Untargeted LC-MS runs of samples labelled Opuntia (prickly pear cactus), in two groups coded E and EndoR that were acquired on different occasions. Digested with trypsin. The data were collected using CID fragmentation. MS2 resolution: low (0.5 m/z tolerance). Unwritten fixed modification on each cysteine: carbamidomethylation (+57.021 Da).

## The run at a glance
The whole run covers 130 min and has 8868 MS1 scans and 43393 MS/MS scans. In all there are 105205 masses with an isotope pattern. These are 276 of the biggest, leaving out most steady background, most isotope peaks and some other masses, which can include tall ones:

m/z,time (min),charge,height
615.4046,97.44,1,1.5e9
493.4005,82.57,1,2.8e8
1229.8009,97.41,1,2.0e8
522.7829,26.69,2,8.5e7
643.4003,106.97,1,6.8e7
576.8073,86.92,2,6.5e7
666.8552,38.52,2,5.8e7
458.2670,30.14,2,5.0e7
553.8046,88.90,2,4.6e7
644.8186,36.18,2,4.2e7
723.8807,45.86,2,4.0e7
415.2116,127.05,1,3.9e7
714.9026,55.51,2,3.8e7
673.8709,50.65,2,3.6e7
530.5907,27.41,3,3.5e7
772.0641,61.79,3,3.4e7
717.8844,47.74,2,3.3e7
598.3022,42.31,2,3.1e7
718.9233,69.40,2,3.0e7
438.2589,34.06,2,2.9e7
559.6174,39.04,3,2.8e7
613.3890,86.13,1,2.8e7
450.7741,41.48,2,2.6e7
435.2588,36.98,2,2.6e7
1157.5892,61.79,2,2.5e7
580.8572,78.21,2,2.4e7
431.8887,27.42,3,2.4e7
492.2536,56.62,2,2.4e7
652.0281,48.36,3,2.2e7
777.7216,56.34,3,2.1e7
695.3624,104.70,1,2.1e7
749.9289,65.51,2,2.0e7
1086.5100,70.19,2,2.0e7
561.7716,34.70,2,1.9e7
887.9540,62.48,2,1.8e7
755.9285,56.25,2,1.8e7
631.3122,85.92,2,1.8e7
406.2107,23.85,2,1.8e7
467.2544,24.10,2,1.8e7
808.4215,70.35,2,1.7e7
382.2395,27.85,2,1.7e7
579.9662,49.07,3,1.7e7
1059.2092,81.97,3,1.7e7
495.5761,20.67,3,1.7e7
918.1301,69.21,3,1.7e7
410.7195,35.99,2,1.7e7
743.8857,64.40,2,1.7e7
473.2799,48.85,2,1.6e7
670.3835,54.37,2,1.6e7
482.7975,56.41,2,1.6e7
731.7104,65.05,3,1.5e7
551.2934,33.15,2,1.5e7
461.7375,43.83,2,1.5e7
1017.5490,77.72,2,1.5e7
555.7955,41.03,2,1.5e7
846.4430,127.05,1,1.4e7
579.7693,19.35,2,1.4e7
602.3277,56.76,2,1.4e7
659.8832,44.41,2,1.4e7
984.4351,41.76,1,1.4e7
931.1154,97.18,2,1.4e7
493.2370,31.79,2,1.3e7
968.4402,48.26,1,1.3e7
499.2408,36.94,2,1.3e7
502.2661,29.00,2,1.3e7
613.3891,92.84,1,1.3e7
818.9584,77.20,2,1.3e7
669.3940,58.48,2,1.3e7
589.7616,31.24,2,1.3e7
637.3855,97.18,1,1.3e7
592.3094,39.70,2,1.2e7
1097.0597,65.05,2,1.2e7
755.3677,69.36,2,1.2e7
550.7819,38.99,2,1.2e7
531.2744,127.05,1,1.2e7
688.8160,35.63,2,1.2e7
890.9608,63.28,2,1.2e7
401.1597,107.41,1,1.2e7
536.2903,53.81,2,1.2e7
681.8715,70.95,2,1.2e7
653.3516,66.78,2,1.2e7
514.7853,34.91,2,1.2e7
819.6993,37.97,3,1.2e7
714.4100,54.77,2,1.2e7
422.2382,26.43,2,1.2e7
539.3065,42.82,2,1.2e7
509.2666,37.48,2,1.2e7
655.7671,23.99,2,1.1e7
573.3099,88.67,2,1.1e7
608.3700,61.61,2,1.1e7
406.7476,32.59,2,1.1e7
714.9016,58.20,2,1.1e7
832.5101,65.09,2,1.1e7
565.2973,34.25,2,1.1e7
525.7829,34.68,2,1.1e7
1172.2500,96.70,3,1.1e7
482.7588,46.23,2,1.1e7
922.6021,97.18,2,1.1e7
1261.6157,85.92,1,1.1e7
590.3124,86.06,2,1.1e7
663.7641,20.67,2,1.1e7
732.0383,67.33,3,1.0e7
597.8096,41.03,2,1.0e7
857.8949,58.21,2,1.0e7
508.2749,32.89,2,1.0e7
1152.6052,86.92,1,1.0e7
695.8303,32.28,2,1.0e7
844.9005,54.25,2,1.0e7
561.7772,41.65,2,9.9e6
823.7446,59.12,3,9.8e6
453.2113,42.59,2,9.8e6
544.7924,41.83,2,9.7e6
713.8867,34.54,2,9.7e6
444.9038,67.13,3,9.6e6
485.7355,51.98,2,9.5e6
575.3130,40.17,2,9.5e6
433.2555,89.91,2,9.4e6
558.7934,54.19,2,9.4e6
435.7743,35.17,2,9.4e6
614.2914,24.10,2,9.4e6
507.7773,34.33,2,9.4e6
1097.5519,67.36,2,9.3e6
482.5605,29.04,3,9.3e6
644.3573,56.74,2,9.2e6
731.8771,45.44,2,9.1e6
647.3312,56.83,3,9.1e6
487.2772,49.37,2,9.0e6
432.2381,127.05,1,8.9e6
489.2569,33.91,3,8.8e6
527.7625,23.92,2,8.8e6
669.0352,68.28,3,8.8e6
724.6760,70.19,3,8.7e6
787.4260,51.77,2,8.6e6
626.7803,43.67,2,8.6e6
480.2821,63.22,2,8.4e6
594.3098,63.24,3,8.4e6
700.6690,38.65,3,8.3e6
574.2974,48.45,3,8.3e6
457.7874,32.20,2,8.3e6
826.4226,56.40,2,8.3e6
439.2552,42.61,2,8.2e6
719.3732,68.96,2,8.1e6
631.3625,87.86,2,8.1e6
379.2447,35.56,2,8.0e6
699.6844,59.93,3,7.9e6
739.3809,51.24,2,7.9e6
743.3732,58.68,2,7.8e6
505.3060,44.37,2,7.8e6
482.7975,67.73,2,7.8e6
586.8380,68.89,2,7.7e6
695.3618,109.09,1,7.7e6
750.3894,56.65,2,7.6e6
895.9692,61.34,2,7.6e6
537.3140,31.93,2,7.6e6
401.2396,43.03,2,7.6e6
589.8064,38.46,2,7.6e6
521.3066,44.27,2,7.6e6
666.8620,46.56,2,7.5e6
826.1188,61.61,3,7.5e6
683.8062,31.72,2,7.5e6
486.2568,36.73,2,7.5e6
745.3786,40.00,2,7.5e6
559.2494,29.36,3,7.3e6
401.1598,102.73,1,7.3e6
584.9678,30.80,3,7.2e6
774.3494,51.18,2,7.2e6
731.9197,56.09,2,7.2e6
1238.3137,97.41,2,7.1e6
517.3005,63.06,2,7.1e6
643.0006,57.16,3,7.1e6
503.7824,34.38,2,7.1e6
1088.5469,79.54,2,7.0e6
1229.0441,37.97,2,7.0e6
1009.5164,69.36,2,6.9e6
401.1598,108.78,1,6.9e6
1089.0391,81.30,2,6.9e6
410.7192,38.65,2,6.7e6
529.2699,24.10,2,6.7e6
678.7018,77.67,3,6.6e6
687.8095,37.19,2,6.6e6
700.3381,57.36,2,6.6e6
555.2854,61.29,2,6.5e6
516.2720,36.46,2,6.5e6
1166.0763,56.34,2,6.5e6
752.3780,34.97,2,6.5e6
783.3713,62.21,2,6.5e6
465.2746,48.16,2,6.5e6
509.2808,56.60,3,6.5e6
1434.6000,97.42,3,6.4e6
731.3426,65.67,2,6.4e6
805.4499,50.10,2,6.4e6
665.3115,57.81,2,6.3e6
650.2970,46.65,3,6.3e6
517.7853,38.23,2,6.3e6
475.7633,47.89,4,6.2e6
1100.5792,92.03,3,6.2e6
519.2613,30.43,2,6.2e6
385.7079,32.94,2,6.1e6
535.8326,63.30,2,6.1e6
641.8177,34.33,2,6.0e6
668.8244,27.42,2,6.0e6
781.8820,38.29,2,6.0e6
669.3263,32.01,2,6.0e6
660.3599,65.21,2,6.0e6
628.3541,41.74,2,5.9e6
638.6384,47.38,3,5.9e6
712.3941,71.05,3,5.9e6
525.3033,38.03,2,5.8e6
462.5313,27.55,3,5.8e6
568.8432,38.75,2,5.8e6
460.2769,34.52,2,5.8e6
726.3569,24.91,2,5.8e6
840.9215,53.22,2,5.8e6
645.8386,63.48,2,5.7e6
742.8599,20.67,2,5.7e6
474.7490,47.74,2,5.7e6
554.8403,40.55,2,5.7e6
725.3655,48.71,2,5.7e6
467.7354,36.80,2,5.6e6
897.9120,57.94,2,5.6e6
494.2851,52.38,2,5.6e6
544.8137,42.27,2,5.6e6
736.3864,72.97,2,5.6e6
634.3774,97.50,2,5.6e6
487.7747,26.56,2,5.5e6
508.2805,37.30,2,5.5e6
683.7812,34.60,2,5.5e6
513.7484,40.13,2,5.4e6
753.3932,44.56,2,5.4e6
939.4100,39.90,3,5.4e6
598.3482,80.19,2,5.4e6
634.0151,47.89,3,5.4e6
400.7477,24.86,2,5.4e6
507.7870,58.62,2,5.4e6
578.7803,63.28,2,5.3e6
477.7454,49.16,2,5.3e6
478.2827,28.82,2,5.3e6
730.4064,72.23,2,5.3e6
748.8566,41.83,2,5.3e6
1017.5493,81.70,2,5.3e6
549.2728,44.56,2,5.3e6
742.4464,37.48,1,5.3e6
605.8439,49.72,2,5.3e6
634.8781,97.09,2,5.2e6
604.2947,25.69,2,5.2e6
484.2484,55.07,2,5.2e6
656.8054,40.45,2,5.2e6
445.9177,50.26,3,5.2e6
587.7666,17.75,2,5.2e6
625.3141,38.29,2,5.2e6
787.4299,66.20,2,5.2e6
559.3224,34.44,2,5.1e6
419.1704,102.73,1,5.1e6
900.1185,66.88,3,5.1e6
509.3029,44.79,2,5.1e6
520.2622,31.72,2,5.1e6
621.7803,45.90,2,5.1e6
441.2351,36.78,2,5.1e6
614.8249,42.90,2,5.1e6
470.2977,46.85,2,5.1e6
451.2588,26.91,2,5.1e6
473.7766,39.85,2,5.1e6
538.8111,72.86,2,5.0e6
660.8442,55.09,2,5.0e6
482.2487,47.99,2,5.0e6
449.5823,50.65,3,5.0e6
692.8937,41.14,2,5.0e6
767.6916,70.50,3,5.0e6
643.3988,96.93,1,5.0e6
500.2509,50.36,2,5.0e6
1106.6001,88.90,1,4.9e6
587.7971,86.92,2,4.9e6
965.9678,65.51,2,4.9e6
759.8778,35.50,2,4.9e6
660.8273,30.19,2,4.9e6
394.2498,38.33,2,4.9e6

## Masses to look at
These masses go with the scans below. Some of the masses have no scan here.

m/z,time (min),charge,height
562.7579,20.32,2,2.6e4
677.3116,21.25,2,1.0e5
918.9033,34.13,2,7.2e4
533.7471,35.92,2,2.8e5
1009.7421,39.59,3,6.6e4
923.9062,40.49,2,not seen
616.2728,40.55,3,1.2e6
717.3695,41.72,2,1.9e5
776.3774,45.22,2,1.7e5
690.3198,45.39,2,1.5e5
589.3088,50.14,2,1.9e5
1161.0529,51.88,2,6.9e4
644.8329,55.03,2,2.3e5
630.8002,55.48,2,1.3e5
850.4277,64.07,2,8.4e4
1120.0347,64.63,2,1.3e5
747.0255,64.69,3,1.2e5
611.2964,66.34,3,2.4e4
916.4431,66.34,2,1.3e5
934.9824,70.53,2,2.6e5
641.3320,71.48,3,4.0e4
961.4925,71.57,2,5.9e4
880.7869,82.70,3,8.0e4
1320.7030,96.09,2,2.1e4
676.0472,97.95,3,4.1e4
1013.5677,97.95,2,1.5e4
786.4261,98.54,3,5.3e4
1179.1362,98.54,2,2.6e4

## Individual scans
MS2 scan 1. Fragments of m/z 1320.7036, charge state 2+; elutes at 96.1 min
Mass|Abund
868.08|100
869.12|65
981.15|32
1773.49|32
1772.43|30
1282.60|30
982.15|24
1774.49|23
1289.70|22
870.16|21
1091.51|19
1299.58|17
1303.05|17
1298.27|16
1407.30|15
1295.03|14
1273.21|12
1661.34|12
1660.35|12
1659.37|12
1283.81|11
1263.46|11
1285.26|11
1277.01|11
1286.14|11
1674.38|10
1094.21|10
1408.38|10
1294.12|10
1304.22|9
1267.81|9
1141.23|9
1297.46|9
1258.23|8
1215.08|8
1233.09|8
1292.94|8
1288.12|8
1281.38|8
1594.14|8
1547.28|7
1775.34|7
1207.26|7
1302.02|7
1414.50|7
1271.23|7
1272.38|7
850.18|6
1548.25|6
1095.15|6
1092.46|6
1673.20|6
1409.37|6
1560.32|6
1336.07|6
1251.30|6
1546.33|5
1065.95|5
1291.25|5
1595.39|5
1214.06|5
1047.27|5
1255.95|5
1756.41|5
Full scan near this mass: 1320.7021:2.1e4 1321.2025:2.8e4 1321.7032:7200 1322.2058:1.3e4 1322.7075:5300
Annotated peaks: y8 (868.08), y8 iso1 (869.12), y9 (981.15), y9 iso1 (982.15), y20++ (1091.51), y13 (1407.30), y10 (1094.21), y13 iso1 (1408.38), y11 (1207.26), y8-H2O (850.18), y10 iso1 (1095.15), b9 (1047.27)
What it could be:
1. VIFVPDYNVSVAELLIPASELSQH (0.65)
2. something unlisted (0.35)

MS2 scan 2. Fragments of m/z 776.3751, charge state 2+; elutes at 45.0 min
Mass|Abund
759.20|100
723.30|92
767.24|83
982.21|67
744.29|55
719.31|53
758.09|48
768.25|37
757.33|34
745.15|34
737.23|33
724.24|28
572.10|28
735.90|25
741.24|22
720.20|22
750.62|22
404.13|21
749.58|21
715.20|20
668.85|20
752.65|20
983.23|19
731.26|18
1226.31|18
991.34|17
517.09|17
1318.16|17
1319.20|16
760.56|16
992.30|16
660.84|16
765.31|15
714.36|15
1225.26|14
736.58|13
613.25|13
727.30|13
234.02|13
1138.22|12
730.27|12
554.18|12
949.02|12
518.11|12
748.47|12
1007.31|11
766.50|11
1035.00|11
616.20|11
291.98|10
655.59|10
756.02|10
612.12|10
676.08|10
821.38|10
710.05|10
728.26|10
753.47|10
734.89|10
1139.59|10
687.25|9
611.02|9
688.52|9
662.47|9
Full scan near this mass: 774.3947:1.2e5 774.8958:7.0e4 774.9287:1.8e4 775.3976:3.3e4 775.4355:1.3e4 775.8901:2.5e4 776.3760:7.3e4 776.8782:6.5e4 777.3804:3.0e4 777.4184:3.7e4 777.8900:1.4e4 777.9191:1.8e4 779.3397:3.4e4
Annotated peaks: precursor-H2O++ (767.24), y13++ (719.31), y4 (404.13), y5 (517.09), y2 (234.02), y7 (730.27), y6 (616.20)
What it could be:
1. NPDSM[Oxidation]NFNVIAVSK (0.99)

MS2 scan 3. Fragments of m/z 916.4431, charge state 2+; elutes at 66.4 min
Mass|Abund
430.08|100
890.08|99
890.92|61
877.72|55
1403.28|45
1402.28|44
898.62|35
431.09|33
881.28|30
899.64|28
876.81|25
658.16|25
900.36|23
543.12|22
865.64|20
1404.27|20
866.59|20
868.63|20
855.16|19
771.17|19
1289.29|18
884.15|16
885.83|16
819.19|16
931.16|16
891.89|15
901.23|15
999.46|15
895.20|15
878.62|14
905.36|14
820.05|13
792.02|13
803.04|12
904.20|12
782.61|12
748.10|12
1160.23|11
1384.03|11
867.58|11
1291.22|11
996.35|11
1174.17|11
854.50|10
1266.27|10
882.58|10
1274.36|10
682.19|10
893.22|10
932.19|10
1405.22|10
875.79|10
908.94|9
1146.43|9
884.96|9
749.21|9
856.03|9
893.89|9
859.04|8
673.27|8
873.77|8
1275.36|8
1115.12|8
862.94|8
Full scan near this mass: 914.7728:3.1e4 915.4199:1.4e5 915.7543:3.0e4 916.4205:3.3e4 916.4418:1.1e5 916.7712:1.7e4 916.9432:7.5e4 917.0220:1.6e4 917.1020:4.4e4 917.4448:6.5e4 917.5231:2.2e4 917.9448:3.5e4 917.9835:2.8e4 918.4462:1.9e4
Annotated peaks: y4 (430.08), b12 iso1 (1403.28), b12 (1402.28), y4 iso1 (431.09), y6 (658.16), y5 (543.12), y7 (771.17), b11 (1289.29), y8 (931.16), b10 (1174.17), y11 (1274.36), y8 iso1 (932.19), y11 iso1 (1275.36)
What it could be:
1. VEESLDDLCLDIPSAR (0.99)

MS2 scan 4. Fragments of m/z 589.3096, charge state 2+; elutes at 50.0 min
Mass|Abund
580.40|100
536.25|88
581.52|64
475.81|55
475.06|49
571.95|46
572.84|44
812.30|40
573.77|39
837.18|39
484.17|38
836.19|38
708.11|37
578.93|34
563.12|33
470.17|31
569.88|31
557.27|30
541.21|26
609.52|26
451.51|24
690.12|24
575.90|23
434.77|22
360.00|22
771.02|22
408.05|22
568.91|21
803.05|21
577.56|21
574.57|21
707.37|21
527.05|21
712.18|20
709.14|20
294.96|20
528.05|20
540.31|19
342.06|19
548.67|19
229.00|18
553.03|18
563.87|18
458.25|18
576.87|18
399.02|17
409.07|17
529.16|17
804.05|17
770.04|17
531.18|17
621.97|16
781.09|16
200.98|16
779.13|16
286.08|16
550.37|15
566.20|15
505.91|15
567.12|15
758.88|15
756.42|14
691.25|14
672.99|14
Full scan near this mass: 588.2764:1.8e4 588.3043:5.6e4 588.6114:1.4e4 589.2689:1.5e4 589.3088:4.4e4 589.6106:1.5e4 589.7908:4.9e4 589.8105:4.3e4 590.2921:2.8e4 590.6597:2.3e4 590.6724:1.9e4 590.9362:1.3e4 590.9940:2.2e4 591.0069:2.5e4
Annotated peaks: precursor-H2O++ (580.40), y9++ (475.06), y8 (836.19), y6 (708.11), b5 (470.17), b6 (557.27), y6 iso1 (709.14), b3 (342.06), b2 (229.00), b4 (399.02), a2 (200.98), y7 (779.13)
What it could be:
1. DLLGASDPYVK (0.98)

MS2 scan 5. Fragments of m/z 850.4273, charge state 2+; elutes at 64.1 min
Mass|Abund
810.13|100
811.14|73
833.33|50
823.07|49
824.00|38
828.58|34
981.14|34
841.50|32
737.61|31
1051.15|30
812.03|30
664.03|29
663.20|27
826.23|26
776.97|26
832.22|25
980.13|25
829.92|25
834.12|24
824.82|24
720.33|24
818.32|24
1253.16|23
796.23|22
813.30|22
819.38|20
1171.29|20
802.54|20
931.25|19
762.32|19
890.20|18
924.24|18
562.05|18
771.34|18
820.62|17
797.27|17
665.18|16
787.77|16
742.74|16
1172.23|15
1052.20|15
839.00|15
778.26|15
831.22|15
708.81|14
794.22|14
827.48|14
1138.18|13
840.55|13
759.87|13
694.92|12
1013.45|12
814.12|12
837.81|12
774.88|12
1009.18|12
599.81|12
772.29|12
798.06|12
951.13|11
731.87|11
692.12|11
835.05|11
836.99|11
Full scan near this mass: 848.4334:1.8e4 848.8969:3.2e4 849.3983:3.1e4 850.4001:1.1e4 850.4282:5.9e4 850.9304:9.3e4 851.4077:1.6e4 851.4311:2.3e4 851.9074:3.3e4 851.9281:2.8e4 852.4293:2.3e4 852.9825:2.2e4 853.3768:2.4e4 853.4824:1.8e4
Annotated peaks: y6 (810.13), precursor-H2O++ (841.50), y9 (1051.15), y5 (663.20), b8 (776.97), y8 (980.13), y11 (1253.16), b9 (890.20), y4 (562.05), y9 iso1 (1052.20), b11 (1138.18)
What it could be:
1. LGIYSDAGIFTCQVR (0.98)

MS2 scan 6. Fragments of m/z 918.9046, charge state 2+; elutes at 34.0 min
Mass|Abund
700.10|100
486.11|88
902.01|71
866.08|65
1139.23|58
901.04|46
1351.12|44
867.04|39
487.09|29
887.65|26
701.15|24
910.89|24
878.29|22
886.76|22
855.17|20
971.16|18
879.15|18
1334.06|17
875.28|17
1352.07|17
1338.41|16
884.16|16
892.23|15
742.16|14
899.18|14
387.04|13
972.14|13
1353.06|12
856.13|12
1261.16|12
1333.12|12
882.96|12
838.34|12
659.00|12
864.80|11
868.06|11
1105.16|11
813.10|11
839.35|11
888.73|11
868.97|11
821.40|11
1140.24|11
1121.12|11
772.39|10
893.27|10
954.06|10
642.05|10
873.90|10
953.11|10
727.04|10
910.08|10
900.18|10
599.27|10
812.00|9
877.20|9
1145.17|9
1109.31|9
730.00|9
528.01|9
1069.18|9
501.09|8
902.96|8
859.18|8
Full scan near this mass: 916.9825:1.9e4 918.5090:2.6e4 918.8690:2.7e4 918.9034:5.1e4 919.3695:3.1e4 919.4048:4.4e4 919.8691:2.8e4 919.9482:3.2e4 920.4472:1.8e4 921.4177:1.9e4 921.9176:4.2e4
Annotated peaks: y4 (486.11), b9 (866.08), b13 (1351.12), b9 iso1 (867.04), y4 iso1 (487.09), y8 (971.16), y16++ (875.28), b13 iso1 (1352.07), y8 iso1 (972.14), y5 (599.27), y10 (1145.17), b11 (1109.31)
What it could be:
1. SSDASEDSSNEEIPIEK (0.30)
2. something unlisted (0.70)

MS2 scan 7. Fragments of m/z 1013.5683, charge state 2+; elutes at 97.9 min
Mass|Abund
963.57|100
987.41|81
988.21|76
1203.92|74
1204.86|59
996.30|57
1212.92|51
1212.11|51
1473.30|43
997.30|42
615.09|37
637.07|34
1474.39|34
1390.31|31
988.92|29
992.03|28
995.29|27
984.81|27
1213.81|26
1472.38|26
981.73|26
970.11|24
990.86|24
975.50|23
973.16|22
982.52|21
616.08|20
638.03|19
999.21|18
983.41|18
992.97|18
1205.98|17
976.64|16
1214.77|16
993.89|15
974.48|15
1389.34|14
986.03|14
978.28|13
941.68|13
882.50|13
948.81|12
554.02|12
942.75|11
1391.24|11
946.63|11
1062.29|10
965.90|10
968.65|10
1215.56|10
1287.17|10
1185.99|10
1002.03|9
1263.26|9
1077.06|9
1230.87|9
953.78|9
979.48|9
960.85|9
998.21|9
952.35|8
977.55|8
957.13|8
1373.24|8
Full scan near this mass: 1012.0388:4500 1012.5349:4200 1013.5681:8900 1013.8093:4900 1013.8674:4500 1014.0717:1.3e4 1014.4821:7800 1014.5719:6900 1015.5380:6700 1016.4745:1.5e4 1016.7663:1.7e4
Annotated peaks: y15++ (882.50)
What it could be:
1. YVYQPIEALYLLVVTNK (0.50)
2. APKGTVAGLVVGELELCRR selected as M+1 (0.05)
3. something unlisted (0.45)
The fragments do not clearly separate these candidates.

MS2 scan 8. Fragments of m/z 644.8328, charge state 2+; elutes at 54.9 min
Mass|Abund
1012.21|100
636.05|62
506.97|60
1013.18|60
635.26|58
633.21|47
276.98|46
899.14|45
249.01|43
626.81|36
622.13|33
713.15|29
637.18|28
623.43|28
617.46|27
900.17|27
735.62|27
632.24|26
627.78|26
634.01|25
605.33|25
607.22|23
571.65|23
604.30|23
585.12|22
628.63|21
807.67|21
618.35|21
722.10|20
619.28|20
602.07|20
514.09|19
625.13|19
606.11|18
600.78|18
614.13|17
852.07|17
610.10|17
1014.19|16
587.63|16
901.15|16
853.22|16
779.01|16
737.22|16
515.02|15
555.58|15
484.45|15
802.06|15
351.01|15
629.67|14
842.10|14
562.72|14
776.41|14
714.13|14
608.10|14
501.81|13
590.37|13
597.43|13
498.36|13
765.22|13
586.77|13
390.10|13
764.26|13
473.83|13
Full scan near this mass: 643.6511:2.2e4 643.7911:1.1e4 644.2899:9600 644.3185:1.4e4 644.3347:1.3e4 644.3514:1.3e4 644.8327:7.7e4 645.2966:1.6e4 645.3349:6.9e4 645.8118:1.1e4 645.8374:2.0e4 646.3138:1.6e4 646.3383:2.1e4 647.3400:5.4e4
Annotated peaks: y9 (1012.21), precursor-H2O++ (636.05), y9++ (506.97), y9 iso1 (1013.18), b2 (276.98), y8 (899.14), a2 (249.01), y6 (713.15), y8 iso1 (900.17), y5 (585.12), y4 (514.09), y3 (351.01), y7 (842.10), y6 iso1 (714.13), b3 (390.10)
What it could be:
1. YLLGEQAYFGK (0.99)

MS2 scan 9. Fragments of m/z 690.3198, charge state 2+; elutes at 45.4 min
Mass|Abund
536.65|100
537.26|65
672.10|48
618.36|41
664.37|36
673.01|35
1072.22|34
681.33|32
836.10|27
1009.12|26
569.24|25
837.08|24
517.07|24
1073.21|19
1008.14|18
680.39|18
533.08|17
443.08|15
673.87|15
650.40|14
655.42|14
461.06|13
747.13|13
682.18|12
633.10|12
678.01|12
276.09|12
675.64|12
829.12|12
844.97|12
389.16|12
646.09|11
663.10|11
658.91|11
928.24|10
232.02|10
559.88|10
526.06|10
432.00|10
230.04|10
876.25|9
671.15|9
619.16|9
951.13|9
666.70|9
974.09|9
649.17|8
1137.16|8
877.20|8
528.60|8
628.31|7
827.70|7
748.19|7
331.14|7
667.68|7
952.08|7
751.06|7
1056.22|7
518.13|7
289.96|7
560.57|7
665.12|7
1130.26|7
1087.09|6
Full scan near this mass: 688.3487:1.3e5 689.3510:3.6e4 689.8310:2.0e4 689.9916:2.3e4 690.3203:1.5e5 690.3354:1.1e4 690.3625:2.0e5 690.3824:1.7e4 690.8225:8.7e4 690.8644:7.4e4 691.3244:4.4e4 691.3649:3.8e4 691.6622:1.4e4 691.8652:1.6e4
Annotated peaks: y6 (664.37), precursor-H2O++ (681.33), y8 (836.10), y11++ (569.24), y5 (517.07), y10 (1008.14), y4-NH3 (443.08), y2 (276.09), b8-H2O (844.97), y3 (389.16), y6-H2O (646.09), b5-H2O (526.06), y9 (951.13), y11 (1137.16), y5 iso1 (518.13)
What it could be:
1. ELEGDGDFGALEK (0.99)

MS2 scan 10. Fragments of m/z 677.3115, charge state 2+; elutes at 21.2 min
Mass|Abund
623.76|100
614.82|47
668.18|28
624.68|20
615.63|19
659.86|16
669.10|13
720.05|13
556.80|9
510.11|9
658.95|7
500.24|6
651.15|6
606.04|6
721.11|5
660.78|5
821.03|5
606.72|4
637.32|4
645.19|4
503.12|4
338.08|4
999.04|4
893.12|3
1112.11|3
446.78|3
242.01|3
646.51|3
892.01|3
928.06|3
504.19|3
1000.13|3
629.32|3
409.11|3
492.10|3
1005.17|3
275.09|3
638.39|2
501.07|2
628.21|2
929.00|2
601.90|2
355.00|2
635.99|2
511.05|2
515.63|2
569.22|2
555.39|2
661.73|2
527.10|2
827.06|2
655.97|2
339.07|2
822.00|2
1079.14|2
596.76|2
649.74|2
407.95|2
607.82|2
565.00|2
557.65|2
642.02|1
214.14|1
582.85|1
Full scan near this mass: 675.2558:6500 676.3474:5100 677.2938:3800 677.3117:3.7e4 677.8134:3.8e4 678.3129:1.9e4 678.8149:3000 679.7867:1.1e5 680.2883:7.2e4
Annotated peaks: precursor-H2O++ (668.18), y9++ (556.80), y5 (651.15), b3-NH3 (338.08), y8 (999.04), y9 (1112.11), b2 (242.01), y8 iso1 (1000.13), y2 (275.09), b3 (355.00)
What it could be:
1. QIISTCM[Oxidation]NDQK (0.95)

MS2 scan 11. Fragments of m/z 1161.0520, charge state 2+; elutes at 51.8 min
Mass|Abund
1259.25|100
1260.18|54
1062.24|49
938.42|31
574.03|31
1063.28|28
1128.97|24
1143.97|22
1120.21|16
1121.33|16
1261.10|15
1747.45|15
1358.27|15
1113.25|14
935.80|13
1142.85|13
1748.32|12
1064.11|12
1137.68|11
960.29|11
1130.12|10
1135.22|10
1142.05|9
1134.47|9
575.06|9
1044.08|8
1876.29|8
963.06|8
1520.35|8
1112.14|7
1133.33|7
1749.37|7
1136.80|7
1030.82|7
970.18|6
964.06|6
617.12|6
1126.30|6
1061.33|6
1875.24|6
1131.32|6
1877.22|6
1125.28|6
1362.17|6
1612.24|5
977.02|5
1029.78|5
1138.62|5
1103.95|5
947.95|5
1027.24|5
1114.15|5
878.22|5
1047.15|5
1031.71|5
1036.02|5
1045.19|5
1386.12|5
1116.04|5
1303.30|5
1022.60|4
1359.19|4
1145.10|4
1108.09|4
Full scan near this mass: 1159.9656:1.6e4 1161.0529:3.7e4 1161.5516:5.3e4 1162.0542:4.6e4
Annotated peaks: y12 (1259.25), y12 iso1 (1260.18), b10 (1062.24), y18++ (938.42), y5 (574.03), b10 iso1 (1063.28), b17 (1747.45), y13 (1358.27), b17 iso1 (1748.32), y9 (960.29), y5 iso1 (575.06), b10-H2O (1044.08), b9 (963.06), y20++ (1030.82), b9 iso1 (964.06), y13 iso1 (1359.19)
What it could be:
1. LFGQPSSM[Oxidation]VVPSDSEGLPSDQK (0.65)
2. something unlisted (0.35)

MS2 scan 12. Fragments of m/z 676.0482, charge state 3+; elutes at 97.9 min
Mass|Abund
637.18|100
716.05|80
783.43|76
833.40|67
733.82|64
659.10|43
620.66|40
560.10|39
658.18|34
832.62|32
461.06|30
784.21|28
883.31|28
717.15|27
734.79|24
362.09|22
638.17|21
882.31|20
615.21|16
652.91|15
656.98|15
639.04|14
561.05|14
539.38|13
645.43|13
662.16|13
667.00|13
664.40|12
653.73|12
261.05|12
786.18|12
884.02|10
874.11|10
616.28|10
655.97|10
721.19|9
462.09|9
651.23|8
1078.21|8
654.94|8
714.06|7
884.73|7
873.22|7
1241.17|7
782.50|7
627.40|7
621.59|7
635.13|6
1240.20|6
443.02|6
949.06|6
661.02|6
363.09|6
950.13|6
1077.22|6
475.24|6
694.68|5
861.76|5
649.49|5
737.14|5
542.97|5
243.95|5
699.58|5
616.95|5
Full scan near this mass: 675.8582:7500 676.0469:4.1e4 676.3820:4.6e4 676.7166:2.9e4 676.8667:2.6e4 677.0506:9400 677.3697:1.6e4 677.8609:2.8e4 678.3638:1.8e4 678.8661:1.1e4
Annotated peaks: b13++ (783.43), b14++ (833.40), b12++ (733.82), b10++ (620.66), y5 (560.10), y4 (461.06), b15++ (883.31), y3 (362.09), y15++ (882.31), y5 iso1 (561.05), b9++ (539.38), y2 (261.05), y7 (786.18), y4 iso1 (462.09), b5 (651.23), y4-H2O (443.02), y3 iso1 (363.09), b9 (1077.22), y8++ (475.24), y13++ (737.14), y2-NH3 (243.95)
What it could be:
1. YVYQPIEALYLLVVTNK (0.90)

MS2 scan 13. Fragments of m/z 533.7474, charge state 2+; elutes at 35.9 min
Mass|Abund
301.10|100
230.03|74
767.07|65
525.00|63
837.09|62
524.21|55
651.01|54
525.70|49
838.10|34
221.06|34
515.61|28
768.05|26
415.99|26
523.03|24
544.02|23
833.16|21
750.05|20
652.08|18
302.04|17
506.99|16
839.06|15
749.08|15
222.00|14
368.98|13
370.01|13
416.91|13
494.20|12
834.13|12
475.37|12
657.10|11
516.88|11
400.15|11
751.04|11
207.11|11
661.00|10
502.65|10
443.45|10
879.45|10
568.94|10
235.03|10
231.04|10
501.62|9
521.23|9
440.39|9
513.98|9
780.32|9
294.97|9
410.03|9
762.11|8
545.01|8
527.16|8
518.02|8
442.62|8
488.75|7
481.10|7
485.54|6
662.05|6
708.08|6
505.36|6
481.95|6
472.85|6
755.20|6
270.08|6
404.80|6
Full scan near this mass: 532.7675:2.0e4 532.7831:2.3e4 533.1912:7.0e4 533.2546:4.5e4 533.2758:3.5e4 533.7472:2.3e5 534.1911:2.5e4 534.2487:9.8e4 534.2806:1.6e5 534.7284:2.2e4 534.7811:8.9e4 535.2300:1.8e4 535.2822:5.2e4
Annotated peaks: y2 (230.03), b7 (837.09), b5 (651.01), b7 iso1 (838.10), y4 (415.99), b4 (523.03), y5 (544.02), b5 iso1 (652.08), y6 (657.10), b3 (410.03), y5 iso1 (545.01), y5-NH3 (527.16), b6 (708.08)
What it could be:
1. YM[Oxidation]VIQGEPN (0.95)

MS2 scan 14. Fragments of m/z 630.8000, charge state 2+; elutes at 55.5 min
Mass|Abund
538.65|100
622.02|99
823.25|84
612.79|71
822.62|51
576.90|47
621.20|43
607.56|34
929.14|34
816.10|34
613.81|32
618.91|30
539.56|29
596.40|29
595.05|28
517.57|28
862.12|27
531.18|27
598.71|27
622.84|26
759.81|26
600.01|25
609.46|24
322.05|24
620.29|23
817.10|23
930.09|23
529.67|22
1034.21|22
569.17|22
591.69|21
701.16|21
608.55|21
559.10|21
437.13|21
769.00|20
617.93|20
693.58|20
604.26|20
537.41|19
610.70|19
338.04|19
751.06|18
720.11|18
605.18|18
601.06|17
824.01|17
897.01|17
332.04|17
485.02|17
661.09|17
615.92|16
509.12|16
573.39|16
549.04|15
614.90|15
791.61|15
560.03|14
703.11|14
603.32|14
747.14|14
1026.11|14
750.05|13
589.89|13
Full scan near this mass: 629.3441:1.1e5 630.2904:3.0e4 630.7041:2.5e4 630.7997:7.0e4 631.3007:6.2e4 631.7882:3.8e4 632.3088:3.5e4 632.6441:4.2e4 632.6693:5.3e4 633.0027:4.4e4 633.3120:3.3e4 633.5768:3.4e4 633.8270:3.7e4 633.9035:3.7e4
Annotated peaks: y8++ (538.65), precursor-H2O++ (622.02), y7 (929.14), y6 (816.10), y4 (600.01), y2 (322.05), y6 iso1 (817.10), y7 iso1 (930.09), y5 (701.16), y3 (437.13), b3 (332.04), b6 (661.09)
What it could be:
1. ALM[Oxidation]LDTYDFR (0.99)

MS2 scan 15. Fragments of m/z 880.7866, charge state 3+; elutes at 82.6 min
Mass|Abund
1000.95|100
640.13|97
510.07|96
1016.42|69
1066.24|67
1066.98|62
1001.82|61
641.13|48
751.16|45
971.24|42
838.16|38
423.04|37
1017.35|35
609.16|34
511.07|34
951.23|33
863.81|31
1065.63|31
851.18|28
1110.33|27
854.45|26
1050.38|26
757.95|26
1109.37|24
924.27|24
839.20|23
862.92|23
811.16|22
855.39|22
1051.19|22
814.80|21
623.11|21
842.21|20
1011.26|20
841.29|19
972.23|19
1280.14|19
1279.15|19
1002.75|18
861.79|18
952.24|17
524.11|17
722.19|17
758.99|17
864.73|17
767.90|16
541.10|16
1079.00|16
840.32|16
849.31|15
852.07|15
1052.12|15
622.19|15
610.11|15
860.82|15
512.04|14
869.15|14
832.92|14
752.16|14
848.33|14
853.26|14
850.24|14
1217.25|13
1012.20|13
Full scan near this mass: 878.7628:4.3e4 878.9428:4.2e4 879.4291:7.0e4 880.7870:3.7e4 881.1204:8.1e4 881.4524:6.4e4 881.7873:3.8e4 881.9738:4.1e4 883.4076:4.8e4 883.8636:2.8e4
Annotated peaks: y17++ (1000.95), b6 (640.13), y4 (510.07), b18++ (1016.42), b19++ (1066.24), b6 iso1 (641.13), y3 (423.04), y5 (609.16), y4 iso1 (511.07), y7 (851.18), y18++ (1050.38), b20++ (1109.37), b5-NH3 (524.11), y6 (722.19), b5 (541.10), y7 iso1 (852.07), y5 iso1 (610.11)
What it could be:
1. QELAVVPPNSTVYYEVELVSFEK (0.90)

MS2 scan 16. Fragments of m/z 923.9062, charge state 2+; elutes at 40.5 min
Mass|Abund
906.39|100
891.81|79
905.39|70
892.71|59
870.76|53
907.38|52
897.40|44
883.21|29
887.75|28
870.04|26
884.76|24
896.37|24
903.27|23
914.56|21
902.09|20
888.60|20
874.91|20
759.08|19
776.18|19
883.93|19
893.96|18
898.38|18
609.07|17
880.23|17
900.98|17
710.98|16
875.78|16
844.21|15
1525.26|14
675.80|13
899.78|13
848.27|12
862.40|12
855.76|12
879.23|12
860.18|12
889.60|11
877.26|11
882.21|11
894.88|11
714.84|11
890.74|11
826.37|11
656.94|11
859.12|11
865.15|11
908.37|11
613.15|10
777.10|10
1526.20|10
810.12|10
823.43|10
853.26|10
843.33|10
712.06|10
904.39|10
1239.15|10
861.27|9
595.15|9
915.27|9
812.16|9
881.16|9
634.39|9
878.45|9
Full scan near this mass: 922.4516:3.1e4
Annotated peaks: y14++ (812.16)
What it could be:
1. HSLEEDVATHFSGDM[Oxidation]R (0.35)
2. something unlisted (0.65)

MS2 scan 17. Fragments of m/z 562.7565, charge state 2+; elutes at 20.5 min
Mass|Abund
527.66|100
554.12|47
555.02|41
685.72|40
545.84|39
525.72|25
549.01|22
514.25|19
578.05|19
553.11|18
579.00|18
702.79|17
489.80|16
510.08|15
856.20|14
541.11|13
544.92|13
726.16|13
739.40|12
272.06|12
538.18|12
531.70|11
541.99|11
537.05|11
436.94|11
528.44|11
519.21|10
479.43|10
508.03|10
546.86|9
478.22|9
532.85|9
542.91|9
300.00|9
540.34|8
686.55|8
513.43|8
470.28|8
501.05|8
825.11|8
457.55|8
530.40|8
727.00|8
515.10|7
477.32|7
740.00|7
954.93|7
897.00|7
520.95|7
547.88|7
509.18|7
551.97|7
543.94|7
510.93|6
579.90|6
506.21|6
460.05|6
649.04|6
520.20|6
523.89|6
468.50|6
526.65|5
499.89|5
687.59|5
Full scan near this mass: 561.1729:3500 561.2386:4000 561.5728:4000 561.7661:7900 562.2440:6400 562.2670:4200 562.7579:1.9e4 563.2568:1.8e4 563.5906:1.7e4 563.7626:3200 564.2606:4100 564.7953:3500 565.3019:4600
Annotated peaks: b5 (545.84), y6 (726.16), a3 (272.06), y3 (436.94), y4 (508.03), b5 iso1 (546.86), b3 (300.00), y7 (825.11), y6 iso1 (727.00)
What it could be:
1. VAEVM[Oxidation]AAM[Oxidation]DR (0.99)

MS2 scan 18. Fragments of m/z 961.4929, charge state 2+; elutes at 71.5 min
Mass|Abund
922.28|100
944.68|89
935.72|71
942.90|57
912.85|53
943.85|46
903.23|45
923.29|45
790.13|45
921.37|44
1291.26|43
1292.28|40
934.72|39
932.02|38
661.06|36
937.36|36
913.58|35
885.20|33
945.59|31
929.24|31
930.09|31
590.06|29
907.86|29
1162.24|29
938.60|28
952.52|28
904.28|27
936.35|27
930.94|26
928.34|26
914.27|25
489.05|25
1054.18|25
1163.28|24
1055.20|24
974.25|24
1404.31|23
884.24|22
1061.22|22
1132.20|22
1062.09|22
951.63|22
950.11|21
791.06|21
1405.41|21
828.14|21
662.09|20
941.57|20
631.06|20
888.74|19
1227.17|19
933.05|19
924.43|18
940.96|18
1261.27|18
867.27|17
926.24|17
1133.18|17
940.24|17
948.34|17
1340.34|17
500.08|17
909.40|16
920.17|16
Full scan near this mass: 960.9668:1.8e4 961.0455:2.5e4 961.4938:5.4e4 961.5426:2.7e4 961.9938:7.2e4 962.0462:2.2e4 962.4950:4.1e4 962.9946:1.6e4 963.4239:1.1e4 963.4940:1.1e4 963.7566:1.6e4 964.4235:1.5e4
Annotated peaks: y8 (903.23), y7 (790.13), y12 (1291.26), y12 iso1 (1292.28), y6 (661.06), y5 (590.06), y11 (1162.24), precursor-H2O++ (952.52), y8 iso1 (904.28), y4 (489.05), y11 iso1 (1163.28), y9 (974.25), y10 (1061.22), b11 (1132.20), y7 iso1 (791.06), y6 iso1 (662.09), b6 (631.06), b12 (1261.27), b11 iso1 (1133.18), b9 (948.34), b5-H2O (500.08)
What it could be:
1. EGLAFIETSALEATNVEK (0.99)

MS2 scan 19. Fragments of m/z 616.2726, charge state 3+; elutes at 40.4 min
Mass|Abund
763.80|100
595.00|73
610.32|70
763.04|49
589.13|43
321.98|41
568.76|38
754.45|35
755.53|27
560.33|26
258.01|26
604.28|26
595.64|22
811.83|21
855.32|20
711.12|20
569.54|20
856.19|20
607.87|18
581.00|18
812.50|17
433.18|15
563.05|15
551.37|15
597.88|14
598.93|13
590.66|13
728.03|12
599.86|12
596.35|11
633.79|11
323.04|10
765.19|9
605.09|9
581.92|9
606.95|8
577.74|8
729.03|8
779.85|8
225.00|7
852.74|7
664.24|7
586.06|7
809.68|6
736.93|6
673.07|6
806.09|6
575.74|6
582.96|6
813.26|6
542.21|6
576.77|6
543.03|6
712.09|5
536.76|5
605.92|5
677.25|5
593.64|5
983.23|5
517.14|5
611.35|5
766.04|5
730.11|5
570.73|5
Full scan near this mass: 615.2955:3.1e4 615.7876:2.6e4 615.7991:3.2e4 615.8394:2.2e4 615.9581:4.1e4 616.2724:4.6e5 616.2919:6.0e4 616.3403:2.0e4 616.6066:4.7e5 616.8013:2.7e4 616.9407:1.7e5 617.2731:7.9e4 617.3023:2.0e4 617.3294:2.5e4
Annotated peaks: b14++ (763.80), precursor-H2O+++ (610.32), y2 (321.98), y10++ (568.76), b10++ (560.33), y14++ (811.83), y15++ (855.32), b6 (711.12), y5 (581.00), y7++ (433.18), y5-H2O (563.05), b10-H2O++ (551.37), y6 (728.03), b11++ (633.79), y5 iso1 (581.92), b2 (225.00), b6 iso1 (712.09), b12++ (677.25)
What it could be:
1. HSLEEDVATHFSGDM[Oxidation]R (0.99)

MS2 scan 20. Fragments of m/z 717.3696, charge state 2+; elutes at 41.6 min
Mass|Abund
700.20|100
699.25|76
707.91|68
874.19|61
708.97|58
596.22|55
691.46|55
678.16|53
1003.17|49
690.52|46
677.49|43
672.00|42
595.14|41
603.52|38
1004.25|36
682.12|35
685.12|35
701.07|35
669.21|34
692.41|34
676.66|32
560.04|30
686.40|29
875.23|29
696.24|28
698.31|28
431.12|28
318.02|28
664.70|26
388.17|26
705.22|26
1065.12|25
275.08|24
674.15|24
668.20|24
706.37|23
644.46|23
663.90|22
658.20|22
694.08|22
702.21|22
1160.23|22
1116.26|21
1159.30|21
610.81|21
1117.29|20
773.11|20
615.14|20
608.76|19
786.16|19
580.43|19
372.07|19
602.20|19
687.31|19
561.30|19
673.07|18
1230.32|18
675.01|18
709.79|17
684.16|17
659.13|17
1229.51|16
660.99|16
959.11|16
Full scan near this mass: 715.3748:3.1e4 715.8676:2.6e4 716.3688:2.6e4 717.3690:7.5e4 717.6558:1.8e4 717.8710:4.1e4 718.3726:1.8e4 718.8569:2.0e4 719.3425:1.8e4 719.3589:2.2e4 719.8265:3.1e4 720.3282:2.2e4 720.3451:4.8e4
Annotated peaks: precursor-H2O++ (707.91), y9 (874.19), y10 (1003.17), y10 iso1 (1004.25), b5 (560.04), y9 iso1 (875.23), b4 (431.12), b3 (318.02), y4 (388.17), y3 (275.08), y7 (658.20), y11 (1116.26), b11 (1159.30), y8 (773.11), y12++ (615.14), b12 (1230.32), y12 (1229.51), b6 (660.99)
What it could be:
1. GM[Oxidation]ILETDGNVIAGK (0.99)

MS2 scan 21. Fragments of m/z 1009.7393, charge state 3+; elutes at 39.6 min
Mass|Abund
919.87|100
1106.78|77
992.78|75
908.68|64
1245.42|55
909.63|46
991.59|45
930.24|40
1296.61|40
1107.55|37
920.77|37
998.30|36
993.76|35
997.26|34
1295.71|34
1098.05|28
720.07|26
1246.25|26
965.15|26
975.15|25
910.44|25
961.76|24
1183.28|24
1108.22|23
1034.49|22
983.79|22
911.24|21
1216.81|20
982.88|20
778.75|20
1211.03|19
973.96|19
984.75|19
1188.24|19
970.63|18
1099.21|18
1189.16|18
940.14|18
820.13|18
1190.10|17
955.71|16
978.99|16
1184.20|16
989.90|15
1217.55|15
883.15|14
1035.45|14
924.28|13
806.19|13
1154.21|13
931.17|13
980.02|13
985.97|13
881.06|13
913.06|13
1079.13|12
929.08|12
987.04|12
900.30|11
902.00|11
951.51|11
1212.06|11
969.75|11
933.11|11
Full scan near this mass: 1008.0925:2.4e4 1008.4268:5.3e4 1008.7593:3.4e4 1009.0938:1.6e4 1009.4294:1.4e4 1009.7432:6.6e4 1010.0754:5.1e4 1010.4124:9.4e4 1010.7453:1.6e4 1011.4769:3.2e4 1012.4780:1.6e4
Annotated peaks: y22++ (1106.78), y18++ (908.68), y25++ (1245.42), y10 (997.26), y26++ (1295.71), y7 (720.07), b19++ (965.15), y24++ (1216.81), y23++ (1188.24), y9 (940.14), y8 (883.15), b23++ (1154.21)
What it could be:
1. YGSETGGYGSTEPGQYGSETGGYGSTEGNR and a sodium ion in place of a proton (+21.982 Da), position not fixed by the fragments (0.40)
2. something unlisted (0.60)

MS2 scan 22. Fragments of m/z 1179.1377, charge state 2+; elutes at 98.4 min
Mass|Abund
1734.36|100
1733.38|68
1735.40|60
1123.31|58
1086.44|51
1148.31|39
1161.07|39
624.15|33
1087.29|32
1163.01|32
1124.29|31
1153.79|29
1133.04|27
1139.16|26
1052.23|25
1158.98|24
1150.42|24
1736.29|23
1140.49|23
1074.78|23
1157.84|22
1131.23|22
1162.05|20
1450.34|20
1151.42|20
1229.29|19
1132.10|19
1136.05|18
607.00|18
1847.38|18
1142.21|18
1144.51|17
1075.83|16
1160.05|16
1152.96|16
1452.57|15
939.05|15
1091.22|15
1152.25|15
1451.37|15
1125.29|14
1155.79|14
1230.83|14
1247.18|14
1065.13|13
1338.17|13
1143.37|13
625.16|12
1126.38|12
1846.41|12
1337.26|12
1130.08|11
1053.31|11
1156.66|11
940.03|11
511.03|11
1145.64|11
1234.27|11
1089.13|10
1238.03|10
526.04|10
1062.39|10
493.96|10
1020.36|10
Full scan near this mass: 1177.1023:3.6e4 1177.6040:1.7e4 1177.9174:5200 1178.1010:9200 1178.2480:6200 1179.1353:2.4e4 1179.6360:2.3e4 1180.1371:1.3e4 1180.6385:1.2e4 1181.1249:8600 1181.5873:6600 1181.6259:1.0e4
Annotated peaks: y10 (1123.31), y20++ (1086.44), b6 (624.15), y10 iso1 (1124.29), y9 (1052.23), y13 (1450.34), b6-NH3 (607.00), y8 (939.05), y13 iso1 (1451.37), b6 iso1 (625.16), y12 (1337.26), y9 iso1 (1053.31), y8 iso1 (940.03), b5 (511.03), y4 (526.04), b5-NH3 (493.96), b10 (1020.36)
What it could be:
1. ANPDIIPSVLTLALNDAITYDK (0.90)

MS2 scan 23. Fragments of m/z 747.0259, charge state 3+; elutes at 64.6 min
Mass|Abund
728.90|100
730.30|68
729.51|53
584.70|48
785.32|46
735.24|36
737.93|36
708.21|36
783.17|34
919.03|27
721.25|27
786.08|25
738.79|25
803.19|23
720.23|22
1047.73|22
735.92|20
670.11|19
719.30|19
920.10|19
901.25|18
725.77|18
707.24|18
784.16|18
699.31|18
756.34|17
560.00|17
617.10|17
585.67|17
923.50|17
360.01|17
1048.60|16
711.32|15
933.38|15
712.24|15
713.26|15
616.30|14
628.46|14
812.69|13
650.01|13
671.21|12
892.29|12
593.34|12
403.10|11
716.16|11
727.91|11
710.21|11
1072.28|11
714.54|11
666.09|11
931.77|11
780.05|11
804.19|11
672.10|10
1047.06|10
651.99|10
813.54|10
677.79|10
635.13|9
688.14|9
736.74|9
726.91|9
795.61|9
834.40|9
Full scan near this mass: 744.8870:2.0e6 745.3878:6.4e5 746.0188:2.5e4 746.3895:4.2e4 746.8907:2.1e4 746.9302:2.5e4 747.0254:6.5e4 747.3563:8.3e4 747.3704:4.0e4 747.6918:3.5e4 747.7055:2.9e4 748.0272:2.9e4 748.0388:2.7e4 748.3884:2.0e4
Annotated peaks: y12++ (728.90), b12++ (584.70), y13++ (785.32), y16++ (919.03), y10++ (628.46), y4 (593.34), b4 (403.10), b19++ (1047.06), b15++ (795.61)
What it could be:
1. LSDSPGLINSSPYEEGWM[Oxidation]IK (0.90)

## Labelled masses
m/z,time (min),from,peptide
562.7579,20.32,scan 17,VAEVM[Oxidation]AAM[Oxidation]DR
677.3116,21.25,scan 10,QIISTCM[Oxidation]NDQK
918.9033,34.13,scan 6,SSDASEDSSNEEIPIEK (only a guess)
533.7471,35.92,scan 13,YM[Oxidation]VIQGEPN
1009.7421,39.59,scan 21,"YGSETGGYGSTEPGQYGSETGGYGSTEGNR plus a sodium ion in place of a proton (+21.982 Da), site not determined (only a guess)"
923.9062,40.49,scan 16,HSLEEDVATHFSGDM[Oxidation]R (only a guess)
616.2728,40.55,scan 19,HSLEEDVATHFSGDM[Oxidation]R
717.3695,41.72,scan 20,GM[Oxidation]ILETDGNVIAGK
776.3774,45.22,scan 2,NPDSM[Oxidation]NFNVIAVSK
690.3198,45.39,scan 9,ELEGDGDFGALEK
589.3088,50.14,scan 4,DLLGASDPYVK
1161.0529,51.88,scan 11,LFGQPSSM[Oxidation]VVPSDSEGLPSDQK (uncertain)
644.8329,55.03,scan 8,YLLGEQAYFGK
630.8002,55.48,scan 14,ALM[Oxidation]LDTYDFR
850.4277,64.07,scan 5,LGIYSDAGIFTCQVR
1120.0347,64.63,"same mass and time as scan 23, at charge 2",LSDSPGLINSSPYEEGWM[Oxidation]IK
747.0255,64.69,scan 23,LSDSPGLINSSPYEEGWM[Oxidation]IK
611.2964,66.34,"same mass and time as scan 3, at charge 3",VEESLDDLCLDIPSAR
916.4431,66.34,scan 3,VEESLDDLCLDIPSAR
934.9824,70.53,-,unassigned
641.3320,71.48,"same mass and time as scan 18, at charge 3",EGLAFIETSALEATNVEK
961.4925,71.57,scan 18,EGLAFIETSALEATNVEK
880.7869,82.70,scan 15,QELAVVPPNSTVYYEVELVSFEK
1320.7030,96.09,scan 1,VIFVPDYNVSVAELLIPASELSQH (uncertain)
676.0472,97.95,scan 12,YVYQPIEALYLLVVTNK
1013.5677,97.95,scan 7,YVYQPIEALYLLVVTNK (uncertain)
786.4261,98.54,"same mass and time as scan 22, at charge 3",ANPDIIPSVLTLALNDAITYDK
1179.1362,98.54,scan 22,ANPDIIPSVLTLALNDAITYDK